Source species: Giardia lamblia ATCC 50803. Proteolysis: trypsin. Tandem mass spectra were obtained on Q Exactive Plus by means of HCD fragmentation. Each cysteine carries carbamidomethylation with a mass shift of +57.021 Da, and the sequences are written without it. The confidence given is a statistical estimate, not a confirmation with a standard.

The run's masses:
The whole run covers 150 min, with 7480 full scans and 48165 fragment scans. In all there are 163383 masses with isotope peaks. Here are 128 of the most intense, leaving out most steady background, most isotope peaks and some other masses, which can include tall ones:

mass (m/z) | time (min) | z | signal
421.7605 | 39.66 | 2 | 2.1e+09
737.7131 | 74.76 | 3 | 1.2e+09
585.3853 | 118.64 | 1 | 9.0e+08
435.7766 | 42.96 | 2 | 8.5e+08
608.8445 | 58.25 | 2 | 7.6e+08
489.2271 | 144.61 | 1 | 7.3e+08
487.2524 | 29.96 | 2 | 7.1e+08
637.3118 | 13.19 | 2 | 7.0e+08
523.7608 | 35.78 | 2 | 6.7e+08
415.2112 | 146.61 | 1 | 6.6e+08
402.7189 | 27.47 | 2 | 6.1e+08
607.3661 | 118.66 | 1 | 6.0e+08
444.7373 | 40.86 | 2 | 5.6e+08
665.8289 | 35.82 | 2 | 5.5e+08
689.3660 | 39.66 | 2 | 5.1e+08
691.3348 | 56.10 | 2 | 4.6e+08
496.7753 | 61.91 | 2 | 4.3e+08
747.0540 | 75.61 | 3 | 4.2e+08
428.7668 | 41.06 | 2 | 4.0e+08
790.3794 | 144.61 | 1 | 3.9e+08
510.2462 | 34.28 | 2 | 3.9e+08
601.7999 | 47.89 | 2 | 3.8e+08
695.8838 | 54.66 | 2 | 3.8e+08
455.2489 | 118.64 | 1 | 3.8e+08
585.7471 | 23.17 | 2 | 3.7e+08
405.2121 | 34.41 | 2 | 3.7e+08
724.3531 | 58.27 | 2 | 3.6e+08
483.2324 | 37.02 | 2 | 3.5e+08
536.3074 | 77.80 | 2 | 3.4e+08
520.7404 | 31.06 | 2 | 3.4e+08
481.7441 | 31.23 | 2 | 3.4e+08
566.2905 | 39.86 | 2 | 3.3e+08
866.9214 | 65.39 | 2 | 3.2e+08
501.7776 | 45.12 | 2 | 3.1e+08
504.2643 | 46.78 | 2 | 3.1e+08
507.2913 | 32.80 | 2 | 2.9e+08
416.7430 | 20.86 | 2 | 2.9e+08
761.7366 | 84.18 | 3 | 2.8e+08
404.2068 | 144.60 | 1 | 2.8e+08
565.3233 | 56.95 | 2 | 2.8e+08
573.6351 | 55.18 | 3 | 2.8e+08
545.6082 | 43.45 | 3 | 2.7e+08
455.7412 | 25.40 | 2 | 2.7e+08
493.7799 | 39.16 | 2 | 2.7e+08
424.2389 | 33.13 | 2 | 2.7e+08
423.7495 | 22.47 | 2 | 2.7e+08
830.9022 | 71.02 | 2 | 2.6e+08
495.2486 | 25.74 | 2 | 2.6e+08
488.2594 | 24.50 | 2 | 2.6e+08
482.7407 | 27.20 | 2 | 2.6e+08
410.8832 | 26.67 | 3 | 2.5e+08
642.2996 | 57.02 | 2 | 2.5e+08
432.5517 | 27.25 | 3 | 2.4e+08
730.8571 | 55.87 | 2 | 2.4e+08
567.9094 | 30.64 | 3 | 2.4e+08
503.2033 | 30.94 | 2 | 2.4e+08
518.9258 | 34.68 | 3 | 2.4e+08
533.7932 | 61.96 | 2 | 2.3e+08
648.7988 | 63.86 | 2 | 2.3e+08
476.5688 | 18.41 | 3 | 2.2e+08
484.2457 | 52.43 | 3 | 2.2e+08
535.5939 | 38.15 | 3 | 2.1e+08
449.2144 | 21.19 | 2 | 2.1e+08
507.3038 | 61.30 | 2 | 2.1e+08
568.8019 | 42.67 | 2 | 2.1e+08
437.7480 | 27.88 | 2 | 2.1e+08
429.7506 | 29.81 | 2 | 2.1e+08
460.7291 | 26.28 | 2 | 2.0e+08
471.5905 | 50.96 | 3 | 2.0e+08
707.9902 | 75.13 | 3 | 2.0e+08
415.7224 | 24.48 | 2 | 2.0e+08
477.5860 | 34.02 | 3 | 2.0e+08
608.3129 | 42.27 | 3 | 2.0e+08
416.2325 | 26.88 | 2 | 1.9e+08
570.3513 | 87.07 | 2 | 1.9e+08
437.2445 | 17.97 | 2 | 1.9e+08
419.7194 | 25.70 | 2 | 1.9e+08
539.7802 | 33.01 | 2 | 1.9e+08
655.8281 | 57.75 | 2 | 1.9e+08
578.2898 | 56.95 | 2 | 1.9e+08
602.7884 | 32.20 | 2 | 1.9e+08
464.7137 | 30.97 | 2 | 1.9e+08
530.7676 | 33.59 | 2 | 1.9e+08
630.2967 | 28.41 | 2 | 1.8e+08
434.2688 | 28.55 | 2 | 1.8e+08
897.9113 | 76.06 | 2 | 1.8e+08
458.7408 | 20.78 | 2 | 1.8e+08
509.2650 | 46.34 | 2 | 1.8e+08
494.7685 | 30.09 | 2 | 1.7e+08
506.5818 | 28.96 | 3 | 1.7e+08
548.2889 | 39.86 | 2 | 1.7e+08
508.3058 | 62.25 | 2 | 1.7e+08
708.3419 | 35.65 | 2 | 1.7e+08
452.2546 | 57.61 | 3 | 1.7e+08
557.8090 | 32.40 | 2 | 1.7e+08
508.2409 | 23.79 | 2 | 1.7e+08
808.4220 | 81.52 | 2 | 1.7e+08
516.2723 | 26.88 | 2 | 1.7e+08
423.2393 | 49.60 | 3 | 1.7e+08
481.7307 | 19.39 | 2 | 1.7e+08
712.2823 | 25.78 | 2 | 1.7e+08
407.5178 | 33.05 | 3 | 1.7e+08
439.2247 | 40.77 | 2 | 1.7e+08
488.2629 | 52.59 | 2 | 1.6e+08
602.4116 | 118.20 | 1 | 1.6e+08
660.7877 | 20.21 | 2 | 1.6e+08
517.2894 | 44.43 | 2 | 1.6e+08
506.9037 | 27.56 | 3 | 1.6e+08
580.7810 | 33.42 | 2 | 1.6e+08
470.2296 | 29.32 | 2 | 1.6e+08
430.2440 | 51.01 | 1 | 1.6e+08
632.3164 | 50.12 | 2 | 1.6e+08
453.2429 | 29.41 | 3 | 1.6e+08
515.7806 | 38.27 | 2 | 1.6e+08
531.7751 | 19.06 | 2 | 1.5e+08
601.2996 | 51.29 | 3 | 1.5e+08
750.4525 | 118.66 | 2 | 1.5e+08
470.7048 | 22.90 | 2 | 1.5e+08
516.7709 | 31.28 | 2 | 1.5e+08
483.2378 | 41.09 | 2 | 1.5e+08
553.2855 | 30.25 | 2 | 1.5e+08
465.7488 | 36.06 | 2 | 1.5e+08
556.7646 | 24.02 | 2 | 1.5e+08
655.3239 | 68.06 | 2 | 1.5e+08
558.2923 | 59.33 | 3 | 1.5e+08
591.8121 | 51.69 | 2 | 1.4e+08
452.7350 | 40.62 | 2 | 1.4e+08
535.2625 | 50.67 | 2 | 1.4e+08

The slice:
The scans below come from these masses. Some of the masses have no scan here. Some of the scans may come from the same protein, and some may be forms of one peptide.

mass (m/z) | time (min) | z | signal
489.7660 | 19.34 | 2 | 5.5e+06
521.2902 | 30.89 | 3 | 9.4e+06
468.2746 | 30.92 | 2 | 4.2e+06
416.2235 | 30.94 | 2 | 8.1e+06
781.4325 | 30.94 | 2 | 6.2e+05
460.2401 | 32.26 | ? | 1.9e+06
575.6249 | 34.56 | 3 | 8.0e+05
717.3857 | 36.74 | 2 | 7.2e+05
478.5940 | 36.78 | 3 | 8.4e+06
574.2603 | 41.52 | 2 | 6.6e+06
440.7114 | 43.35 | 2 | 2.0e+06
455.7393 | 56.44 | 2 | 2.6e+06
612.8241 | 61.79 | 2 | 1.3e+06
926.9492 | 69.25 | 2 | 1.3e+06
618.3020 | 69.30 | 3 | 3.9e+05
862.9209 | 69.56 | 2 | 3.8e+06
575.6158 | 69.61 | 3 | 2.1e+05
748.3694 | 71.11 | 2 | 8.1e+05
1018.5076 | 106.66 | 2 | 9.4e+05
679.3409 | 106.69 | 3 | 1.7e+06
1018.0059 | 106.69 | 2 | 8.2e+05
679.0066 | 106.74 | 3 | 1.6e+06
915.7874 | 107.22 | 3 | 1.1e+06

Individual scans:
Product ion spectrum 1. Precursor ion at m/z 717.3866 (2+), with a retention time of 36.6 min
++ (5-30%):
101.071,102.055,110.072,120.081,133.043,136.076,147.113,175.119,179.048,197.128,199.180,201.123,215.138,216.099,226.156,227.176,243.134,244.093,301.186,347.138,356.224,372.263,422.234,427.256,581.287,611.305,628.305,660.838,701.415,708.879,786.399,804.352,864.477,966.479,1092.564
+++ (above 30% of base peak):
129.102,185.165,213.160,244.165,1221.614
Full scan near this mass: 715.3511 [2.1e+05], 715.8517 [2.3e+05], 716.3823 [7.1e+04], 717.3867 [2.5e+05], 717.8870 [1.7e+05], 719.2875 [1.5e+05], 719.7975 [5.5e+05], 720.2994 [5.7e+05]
Matched peaks: 147.11 is y1 +K, 244.17 is y2 +P, 372.26 is y3 +K, 701.42 is y6 +ESL, 864.48 is y7 +Y, 1092.56 is y9 +NN, 1221.61 is y10 +E, 611.31 is y10²⁺, 660.84 is y11²⁺ +V, 213.16 is b2 +IV, 129.10 is y1-H2O, 226.16 is y2-H2O, 185.17 is a2, 708.88 is precursor-NH3²⁺, 201.12 is int. SL, 216.10 is int. EN-CO, 244.09 is int. EN, 102.06 is imm. E, 136.08 is imm. Y
Peptide call: IVENNYESLKPK (near certain, 99%)

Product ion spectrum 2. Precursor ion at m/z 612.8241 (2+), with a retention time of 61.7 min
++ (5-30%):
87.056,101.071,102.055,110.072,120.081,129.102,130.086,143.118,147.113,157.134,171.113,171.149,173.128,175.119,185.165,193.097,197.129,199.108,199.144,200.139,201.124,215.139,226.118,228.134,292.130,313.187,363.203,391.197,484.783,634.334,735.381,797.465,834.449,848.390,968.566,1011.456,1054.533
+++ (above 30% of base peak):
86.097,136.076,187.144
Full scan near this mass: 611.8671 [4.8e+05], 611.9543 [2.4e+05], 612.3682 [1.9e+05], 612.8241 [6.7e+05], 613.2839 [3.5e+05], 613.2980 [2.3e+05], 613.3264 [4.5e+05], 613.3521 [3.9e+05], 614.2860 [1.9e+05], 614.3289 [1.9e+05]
Matched peaks: 175.12 is y1 +R, 634.33 is y5, 735.38 is y6 +T, 834.45 is y7 +V, 1054.53 is y9 +GY, 171.11 is b2 +VA, 228.13 is b3 +G, 391.20 is b4 +Y, 143.12 is a2, 200.14 is a3, 363.20 is a4, 173.13 is int. VT-CO, 187.14 is int. TL-CO, 197.13 is int. TL-H2O, 201.12 is int. VT, 215.14 is int. TL, 292.13 is int. AGY, 86.10 is imm. L/I, 87.06 is imm. N, 136.08 is imm. Y
Peptide call: VAGYVTTLMNR (near certain, 99%)

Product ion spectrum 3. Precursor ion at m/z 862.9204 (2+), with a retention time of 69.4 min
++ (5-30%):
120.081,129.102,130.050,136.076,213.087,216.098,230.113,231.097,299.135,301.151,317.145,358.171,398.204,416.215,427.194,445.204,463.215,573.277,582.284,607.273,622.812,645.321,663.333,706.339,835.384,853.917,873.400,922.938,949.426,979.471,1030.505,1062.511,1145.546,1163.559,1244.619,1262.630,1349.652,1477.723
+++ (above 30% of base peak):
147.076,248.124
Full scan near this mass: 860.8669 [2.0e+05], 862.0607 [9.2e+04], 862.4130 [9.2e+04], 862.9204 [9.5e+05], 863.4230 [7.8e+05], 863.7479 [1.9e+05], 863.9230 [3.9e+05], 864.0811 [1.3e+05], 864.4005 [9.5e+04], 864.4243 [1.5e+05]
Matched peaks: 147.08 is y1 +Q, 248.12 is y2 +T, 463.22 is y5 +SGA, 663.33 is y7 +TV, 607.27 is b5, 706.34 is b6 +V, 835.38 is b7 +E, 949.43 is b8 +N, 1062.51 is b9 +I, 1163.56 is b10 +T, 582.28 is b10²⁺, 1262.63 is b11 +V, 1349.65 is b12 +S, 1477.72 is b14 +GA, 130.05 is y1-NH3, 230.11 is y2-H2O, 231.10 is y2-NH3, 301.15 is y3-H2O, 358.17 is y4-H2O, 445.20 is y5-H2O, 645.32 is y7-H2O, 1145.55 is b10-H2O, 573.28 is b10-H2O²⁺, 1244.62 is b11-H2O, 622.81 is b11-H2O²⁺, 853.92 is precursor-H2O²⁺, 216.10 is int. SGA, 317.15 is int. SGAT, 120.08 is imm. F
Peptide call: KSEFDVENITVSGATQ (near certain, 99%)

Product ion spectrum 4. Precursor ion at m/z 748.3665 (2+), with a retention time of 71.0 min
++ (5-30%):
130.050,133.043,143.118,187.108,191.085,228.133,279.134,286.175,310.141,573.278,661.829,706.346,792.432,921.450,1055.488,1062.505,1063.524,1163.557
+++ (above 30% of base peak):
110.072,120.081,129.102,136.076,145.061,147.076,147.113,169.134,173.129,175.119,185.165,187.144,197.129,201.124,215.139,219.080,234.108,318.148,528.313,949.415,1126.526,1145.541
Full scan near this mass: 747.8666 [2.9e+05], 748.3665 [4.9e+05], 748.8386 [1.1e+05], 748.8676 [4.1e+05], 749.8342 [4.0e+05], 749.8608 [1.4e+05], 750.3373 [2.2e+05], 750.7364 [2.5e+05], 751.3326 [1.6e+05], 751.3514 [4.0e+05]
Relative to scan 3, the neutral mass is about 229.11 Da lighter. The peaks in common include that scan's b6, b8, b9 and b10. Moved by the same mass: scan 3's y5 to 234.11 (y3 here).
Matched peaks: 147.08 is y2 +GA, 234.11 is y3 +S, 706.35 is b6, 949.42 is b8 +EN, 1062.51 is b9 +I, 1163.56 is b10 +T, 1145.54 is b10-H2O, 573.28 is b10-H2O²⁺, 120.08 is imm. F
Peptide call: KSEFDVENITVSGA (very likely, 90%)

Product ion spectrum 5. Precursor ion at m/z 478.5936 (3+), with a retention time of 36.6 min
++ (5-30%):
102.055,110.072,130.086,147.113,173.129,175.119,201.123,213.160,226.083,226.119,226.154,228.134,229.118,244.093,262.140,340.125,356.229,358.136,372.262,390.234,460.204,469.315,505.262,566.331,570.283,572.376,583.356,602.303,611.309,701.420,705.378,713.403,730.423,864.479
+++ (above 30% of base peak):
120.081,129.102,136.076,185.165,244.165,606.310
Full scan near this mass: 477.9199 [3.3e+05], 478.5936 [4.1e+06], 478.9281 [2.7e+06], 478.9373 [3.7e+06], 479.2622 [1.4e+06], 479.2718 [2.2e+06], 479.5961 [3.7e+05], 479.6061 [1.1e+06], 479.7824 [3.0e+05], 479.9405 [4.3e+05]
Same neutral mass as scan 1, at another charge and at about the same time. Shared peaks include that scan's b2, y1, y2, y3, y6, y7 and y10²⁺.
Matched peaks: 147.11 is y1 +K, 244.17 is y2 +P, 372.26 is y3 +K, 572.38 is y5 +SL, 701.42 is y6 +E, 864.48 is y7 +Y, 611.31 is y10²⁺ +ENN, 213.16 is b2 +IV, 570.28 is b5 +ENN, 129.10 is y1-H2O, 130.09 is y1-NH3, 226.15 is y2-H2O, 602.30 is y10-H2O²⁺, 185.17 is a2, 340.13 is int. ENN-H2O, 358.14 is int. ENN, 102.06 is imm. E, 136.08 is imm. Y
Peptide call: IVENNYESLKPK (near certain, 99%)
Probable second peptide in the scan: KGVAINFVTDKDK (3+, m/z 478.94): 262.14 is y2, 356.23 is b4, 390.23 is y3, 469.32 is b5, 505.26 is y4, 583.36 is b6, 606.31 is y5, 705.38 is y6, 730.42 is b7

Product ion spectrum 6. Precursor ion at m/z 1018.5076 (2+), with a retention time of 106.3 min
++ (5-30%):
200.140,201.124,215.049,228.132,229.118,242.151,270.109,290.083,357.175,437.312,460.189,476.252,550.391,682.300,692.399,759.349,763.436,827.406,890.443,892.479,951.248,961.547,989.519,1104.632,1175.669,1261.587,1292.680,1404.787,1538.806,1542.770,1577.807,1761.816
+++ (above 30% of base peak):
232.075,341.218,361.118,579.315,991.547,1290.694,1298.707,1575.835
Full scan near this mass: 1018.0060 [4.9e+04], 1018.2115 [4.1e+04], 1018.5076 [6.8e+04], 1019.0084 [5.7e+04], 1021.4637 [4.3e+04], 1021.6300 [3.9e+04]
Matched peaks: 579.32 is y5, 692.40 is y6 +L, 763.44 is y7 +A, 892.48 is y8 +E, 991.55 is y9 +V, 1104.63 is y10 +I, 1175.67 is y11 +A, 1290.69 is y12 +D, 1575.84 is y15 +GDI, 232.08 is b2 +AC, 361.12 is b3 +E, 460.19 is b4 +V, 200.14 is y2-H2O, 201.12 is y2-NH3, 229.12 is int. EV, 290.08 is int. CE
Peptide call: ACEVGDIDAIVEALPTYAK with an M+1 precursor (near certain, 99%)

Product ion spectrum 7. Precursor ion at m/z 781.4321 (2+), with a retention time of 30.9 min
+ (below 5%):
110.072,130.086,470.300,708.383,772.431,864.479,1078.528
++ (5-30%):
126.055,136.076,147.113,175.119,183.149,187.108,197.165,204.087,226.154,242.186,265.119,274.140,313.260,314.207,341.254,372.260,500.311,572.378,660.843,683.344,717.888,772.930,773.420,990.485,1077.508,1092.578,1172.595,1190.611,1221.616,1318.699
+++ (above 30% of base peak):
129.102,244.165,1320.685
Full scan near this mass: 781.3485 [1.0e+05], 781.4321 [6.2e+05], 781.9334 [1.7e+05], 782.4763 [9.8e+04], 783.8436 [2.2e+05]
Compared with scan 5, this peptide measures about 128.09 Da heavier. Recurring here: that scan's y1, y2, y3, y5 and y7. Shifted by that mass: that scan's b2 to 341.25 (b3 here).
Matched peaks: 147.11 is y1 +K, 244.17 is y2 +P, 372.26 is y3 +K, 572.38 is y5 +SL, 864.48 is y7 +YE, 1092.58 is y9 +NN, 1221.62 is y10 +E, 1320.69 is y11 +V, 660.84 is y11²⁺, 242.19 is b2 +KI, 341.25 is b3 +V, 470.30 is b4 +E, 990.49 is b8, 1077.51 is b9 +S, 1190.61 is b10 +L, 1318.70 is b11 +K, 708.38 is b12²⁺ +P, 129.10 is y1-H2O, 130.09 is y1-NH3, 226.15 is y2-H2O, 1172.60 is b10-H2O, 313.26 is a3, 772.43 is precursor-H2O²⁺, 772.93 is precursor-NH3²⁺, 136.08 is imm. Y
Peptide call: KIVENNYESLKPK (near certain, 99%)

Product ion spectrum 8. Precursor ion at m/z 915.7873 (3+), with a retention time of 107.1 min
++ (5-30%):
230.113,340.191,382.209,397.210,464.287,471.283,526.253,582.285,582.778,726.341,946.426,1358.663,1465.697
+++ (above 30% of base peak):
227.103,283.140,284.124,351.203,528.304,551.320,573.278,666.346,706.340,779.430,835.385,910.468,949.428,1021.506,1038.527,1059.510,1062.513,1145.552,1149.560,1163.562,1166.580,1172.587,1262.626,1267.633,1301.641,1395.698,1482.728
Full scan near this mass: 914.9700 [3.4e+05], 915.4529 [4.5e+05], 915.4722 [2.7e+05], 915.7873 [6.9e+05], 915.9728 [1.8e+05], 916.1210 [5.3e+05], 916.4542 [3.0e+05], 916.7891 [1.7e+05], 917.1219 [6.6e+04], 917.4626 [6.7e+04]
Matched peaks: 351.20 is y3 +GFK, 464.29 is y4 +I, 551.32 is y5 +S, 666.35 is y6 +D, 779.43 is y7 +I, 910.47 is y8 +M, 1038.53 is y9 +Q, 1166.58 is y10 +Q, 1267.63 is y11 +T, 1395.70 is y13 +GA, 1482.73 is y14 +S, 706.34 is b6, 835.39 is b7 +E, 949.43 is b8 +N, 1062.51 is b9 +I, 1163.56 is b10 +T, 582.29 is b10²⁺, 1262.63 is b11 +V, 1021.51 is y9-NH3, 1149.56 is y10-NH3, 1465.70 is y14-NH3, 1145.55 is b10-H2O, 573.28 is b10-H2O²⁺, 230.11 is int. TQ
Peptide call: KSEFDVENITVSGATQQMIDSIGFK with an M+1 precursor (near certain, 99%)

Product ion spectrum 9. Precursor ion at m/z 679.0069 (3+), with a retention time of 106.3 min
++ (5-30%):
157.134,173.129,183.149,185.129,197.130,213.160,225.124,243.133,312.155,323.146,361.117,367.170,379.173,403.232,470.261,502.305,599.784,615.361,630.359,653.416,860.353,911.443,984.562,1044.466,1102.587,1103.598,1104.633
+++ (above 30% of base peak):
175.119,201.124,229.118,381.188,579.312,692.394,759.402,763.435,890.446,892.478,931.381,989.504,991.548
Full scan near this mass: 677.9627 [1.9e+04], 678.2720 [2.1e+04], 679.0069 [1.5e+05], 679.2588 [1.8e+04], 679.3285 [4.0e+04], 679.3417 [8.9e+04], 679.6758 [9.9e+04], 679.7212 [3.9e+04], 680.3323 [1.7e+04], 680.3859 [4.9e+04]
Matched peaks: 579.31 is y5, 692.39 is y6 +L, 763.44 is y7 +A, 892.48 is y8 +E, 991.55 is y9 +V, 1104.63 is y10 +I, 361.12 is b3 +ACE, 860.35 is b8, 931.38 is b9 +A, 1044.47 is b10 +I, 201.12 is y2-NH3
Peptide call: ACEVGDIDAIVEALPTYAK (very likely, 90%)

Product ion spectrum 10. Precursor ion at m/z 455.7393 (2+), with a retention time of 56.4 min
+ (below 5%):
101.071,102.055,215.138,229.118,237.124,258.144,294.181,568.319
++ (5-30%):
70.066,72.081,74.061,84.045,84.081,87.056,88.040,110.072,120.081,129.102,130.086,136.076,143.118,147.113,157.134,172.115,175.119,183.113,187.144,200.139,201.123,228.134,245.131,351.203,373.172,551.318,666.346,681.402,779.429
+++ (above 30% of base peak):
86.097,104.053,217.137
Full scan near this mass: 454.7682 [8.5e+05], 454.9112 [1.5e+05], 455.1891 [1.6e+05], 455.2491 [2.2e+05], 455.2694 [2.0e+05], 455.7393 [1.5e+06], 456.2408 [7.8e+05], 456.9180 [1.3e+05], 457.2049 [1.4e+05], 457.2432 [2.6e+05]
Matched peaks: 147.11 is y1 +K, 294.18 is y2 +F, 351.20 is y3 +G, 551.32 is y5 +SI, 666.35 is y6 +D, 779.43 is y7 +I, 245.13 is b2 +MI, 129.10 is y1-H2O, 130.09 is y1-NH3, 217.14 is a2, 183.11 is int. SI-H2O, 201.12 is int. SI, 229.12 is int. ID, 258.14 is int. SIG, 373.17 is int. DSIG, 84.08 is imm. K-NH3, 86.10 is imm. L/I, 88.04 is imm. D, 104.05 is imm. M, 120.08 is imm. F
Peptide call: MIDSIGFK (near certain, 99%)

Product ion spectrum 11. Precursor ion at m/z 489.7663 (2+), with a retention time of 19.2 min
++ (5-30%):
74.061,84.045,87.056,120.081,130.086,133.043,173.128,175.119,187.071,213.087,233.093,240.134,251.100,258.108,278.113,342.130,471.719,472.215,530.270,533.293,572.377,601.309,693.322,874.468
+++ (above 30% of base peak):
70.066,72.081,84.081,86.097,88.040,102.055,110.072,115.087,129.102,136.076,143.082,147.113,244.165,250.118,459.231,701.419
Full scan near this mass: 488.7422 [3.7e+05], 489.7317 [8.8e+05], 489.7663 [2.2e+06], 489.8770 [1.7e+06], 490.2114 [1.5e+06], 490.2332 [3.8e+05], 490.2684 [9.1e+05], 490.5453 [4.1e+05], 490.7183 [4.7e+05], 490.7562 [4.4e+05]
Relative to scan 1, this peptide measures about 455.24 Da lighter. The peaks in common include scan 1's y1, y2 and y6.
Matched peaks: 147.11 is y1 +K, 244.17 is y2 +P, 572.38 is y5 +SLK, 701.42 is y6 +E, 278.11 is b2 +NY, 129.10 is y1-H2O, 130.09 is y1-NH3, 87.06 is a1, 250.12 is a2, 70.07 is imm. P, 84.05 is imm. E-H2O, 84.08 is imm. K-NH3, 86.10 is imm. L/I, 102.06 is imm. E, 136.08 is imm. Y
Peptide call: NYESLKPK (very likely, 95%)

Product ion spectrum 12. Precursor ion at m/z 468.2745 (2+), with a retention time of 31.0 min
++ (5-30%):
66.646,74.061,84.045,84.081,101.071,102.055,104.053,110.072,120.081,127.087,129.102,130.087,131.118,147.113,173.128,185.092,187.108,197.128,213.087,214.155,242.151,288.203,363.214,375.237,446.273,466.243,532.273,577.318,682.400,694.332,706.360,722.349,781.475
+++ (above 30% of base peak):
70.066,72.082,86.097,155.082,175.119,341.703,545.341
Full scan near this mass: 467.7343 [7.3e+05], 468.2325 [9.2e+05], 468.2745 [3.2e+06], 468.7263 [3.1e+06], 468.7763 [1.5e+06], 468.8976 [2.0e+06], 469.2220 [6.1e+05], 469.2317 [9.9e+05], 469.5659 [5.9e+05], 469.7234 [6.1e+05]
Matched peaks: 175.12 is y1 +R, 288.20 is y2 +L, 375.24 is y3 +S, 545.34 is y5 +GI, 682.40 is y6 +H, 341.70 is y6²⁺, 781.48 is y7 +V, 155.08 is b2 +GP, 127.09 is a2, 197.13 is int. PV, 70.07 is imm. P, 72.08 is imm. V, 86.10 is imm. L/I, 110.07 is imm. H
Peptide call: GPVHGISLR (near certain, 99%)

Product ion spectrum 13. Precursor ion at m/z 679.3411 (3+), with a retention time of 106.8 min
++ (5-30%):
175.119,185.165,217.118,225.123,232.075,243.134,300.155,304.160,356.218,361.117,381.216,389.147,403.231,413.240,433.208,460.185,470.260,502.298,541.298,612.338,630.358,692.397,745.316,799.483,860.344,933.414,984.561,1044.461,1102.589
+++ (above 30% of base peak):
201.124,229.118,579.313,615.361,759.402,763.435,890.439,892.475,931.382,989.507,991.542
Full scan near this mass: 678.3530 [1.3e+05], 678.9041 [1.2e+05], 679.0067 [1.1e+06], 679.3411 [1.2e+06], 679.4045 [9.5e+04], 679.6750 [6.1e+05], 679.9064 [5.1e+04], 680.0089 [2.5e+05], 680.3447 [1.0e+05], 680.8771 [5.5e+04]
Matched peaks: 381.22 is y3 +YAK, 579.31 is y5 +PT, 692.40 is y6 +L, 763.44 is y7 +A, 892.48 is y8 +E, 991.54 is y9 +V, 232.08 is b2 +AC, 361.12 is b3 +E, 460.19 is b4 +V, 745.32 is b7 +GDI, 860.34 is b8 +D, 931.38 is b9 +A, 1044.46 is b10 +I, 201.12 is y2-NH3, 229.12 is int. EV, 300.16 is int. IDA, 389.15 is int. CEV, 413.24 is int. IDAI, 433.21 is int. PTYA
Peptide call: ACEVGDIDAIVEALPTYAK with an M+1 precursor (near certain, 99%)

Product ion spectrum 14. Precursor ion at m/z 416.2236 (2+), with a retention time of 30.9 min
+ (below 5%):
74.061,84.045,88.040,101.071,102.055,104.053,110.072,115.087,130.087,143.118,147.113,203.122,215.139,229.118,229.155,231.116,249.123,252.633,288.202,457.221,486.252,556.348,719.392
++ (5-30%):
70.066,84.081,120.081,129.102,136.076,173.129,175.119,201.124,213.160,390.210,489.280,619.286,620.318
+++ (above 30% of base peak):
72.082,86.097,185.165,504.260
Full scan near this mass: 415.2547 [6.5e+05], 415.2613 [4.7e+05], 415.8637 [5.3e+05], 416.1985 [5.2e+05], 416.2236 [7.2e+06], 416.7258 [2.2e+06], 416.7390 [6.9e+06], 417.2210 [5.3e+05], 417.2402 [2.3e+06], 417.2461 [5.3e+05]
Matched peaks: 175.12 is y1 +R, 504.26 is y4 +PTM, 252.63 is y4²⁺, 619.29 is y5 +D, 213.16 is b2 +VI, 486.25 is y4-H2O, 185.17 is a2, 201.12 is int. ID-CO, 229.12 is int. ID, 70.07 is imm. P, 72.08 is imm. V, 74.06 is imm. T, 86.10 is imm. L/I, 88.04 is imm. D, 104.05 is imm. M
Peptide call: VIDPTMR (likely, 75%)

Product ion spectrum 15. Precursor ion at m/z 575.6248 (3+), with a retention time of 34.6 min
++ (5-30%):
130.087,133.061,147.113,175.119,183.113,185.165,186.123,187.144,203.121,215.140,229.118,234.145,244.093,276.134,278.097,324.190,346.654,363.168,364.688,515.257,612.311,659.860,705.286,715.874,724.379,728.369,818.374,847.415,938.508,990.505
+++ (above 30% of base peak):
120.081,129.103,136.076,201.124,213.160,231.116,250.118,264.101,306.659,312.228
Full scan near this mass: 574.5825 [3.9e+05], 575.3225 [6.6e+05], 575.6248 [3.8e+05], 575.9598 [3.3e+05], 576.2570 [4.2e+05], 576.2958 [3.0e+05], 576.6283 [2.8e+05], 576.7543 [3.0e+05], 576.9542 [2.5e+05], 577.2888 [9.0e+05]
Matched peaks: 147.11 is y1 +K, 990.51 is y8, 659.86 is y11²⁺ +SLK, 724.38 is y12²⁺ +E, 129.10 is y1-H2O, 130.09 is y1-NH3, 715.87 is y12-NH3²⁺, 250.12 is a2, 120.08 is imm. F, 136.08 is imm. Y
Peptide call: NYESLKPKDFQNNK (very likely, 85%)

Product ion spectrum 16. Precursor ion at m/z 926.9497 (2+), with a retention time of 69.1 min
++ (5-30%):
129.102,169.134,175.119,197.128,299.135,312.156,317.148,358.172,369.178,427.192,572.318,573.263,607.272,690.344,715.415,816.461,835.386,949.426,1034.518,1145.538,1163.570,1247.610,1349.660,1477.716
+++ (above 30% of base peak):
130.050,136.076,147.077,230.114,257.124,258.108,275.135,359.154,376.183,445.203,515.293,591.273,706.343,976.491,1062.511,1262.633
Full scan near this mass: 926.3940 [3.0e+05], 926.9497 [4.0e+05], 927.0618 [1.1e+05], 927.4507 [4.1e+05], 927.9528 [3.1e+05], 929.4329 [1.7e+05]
Against scan 3, this peptide measures about 128.06 Da heavier. Shared peaks include scan 3's b7, b8, b9, b10, b11, b12, b14 and y1. Moved by the same mass: that scan's y2 to 376.18 (y3 here), y5 to 591.27 (y6 here).
Matched peaks: 147.08 is y1 +Q, 275.14 is y2 +Q, 376.18 is y3 +T, 591.27 is y6 +SGA, 690.34 is y7 +V, 607.27 is b5, 706.34 is b6 +V, 835.39 is b7 +E, 949.43 is b8 +N, 1062.51 is b9 +I, 1163.57 is b10 +T, 1262.63 is b11 +V, 1349.66 is b12 +S, 1477.72 is b14 +GA, 130.05 is y1-NH3, 257.12 is y2-H2O, 258.11 is y2-NH3, 358.17 is y3-H2O, 359.15 is y3-NH3, 573.26 is y6-H2O, 1145.54 is b10-H2O, 1034.52 is a9, 230.11 is int. TQ, 317.15 is int. SGAT
Peptide call: KSEFDVENITVSGATQQ (near certain, 99%)

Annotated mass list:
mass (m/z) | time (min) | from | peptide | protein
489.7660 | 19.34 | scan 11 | NYESLKPK | Ribosomal protein S17 (A8BRG5)
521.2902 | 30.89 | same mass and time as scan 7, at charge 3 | KIVENNYESLKPK | Ribosomal protein S17 (A8BRG5)
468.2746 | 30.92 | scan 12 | GPVHGISLR | Ribosomal protein S17 (A8BRG5)
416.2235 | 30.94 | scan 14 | VIDPTMR (uncertain) | Ribosomal protein S17 (A8BRG5), if the peptide is right
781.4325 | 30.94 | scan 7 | KIVENNYESLKPK | Ribosomal protein S17 (A8BRG5)
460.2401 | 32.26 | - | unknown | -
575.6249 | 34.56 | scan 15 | NYESLKPKDFQNNK | Ribosomal protein S17 (A8BRG5)
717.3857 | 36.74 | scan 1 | IVENNYESLKPK | Ribosomal protein S17 (A8BRG5)
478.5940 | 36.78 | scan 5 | IVENNYESLKPK | Ribosomal protein S17 (A8BRG5)
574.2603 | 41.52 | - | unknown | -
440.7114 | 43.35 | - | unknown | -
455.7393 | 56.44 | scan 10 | MIDSIGFK | Ribosomal protein S17 (A8BRG5)
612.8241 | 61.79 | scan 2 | VAGYVTTLMNR | Ribosomal protein S17 (A8BRG5)
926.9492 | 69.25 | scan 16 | KSEFDVENITVSGATQQ | Ribosomal protein S17 (A8BRG5)
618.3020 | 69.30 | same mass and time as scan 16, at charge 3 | KSEFDVENITVSGATQQ | Ribosomal protein S17 (A8BRG5)
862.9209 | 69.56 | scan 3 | KSEFDVENITVSGATQ | Ribosomal protein S17 (A8BRG5)
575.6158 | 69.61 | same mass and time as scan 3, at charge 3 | KSEFDVENITVSGATQ | Ribosomal protein S17 (A8BRG5)
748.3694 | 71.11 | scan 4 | KSEFDVENITVSGA | Ribosomal protein S17 (A8BRG5)
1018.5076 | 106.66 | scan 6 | ACEVGDIDAIVEALPTYAK with an M+1 precursor | Ankyrin repeat protein 1 (A8BNS7)
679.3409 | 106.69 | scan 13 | ACEVGDIDAIVEALPTYAK with an M+1 precursor | Ankyrin repeat protein 1 (A8BNS7)
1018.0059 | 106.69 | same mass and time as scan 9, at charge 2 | ACEVGDIDAIVEALPTYAK | Ankyrin repeat protein 1 (A8BNS7)
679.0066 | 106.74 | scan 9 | ACEVGDIDAIVEALPTYAK | Ankyrin repeat protein 1 (A8BNS7)
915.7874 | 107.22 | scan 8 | KSEFDVENITVSGATQQMIDSIGFK with an M+1 precursor | Ribosomal protein S17 (A8BRG5)

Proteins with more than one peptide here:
- Scans 1, 2, 3, 4, 5, 7, 8, 10, 11, 12, 15 and 16: 11 peptides of Ribosomal protein S17 (GL50803_006135, A8BRG5). These scans cover residues 15-33, 53-63, 67-75 and 91-115 of its 137 residues. Scan 14 may belong here too.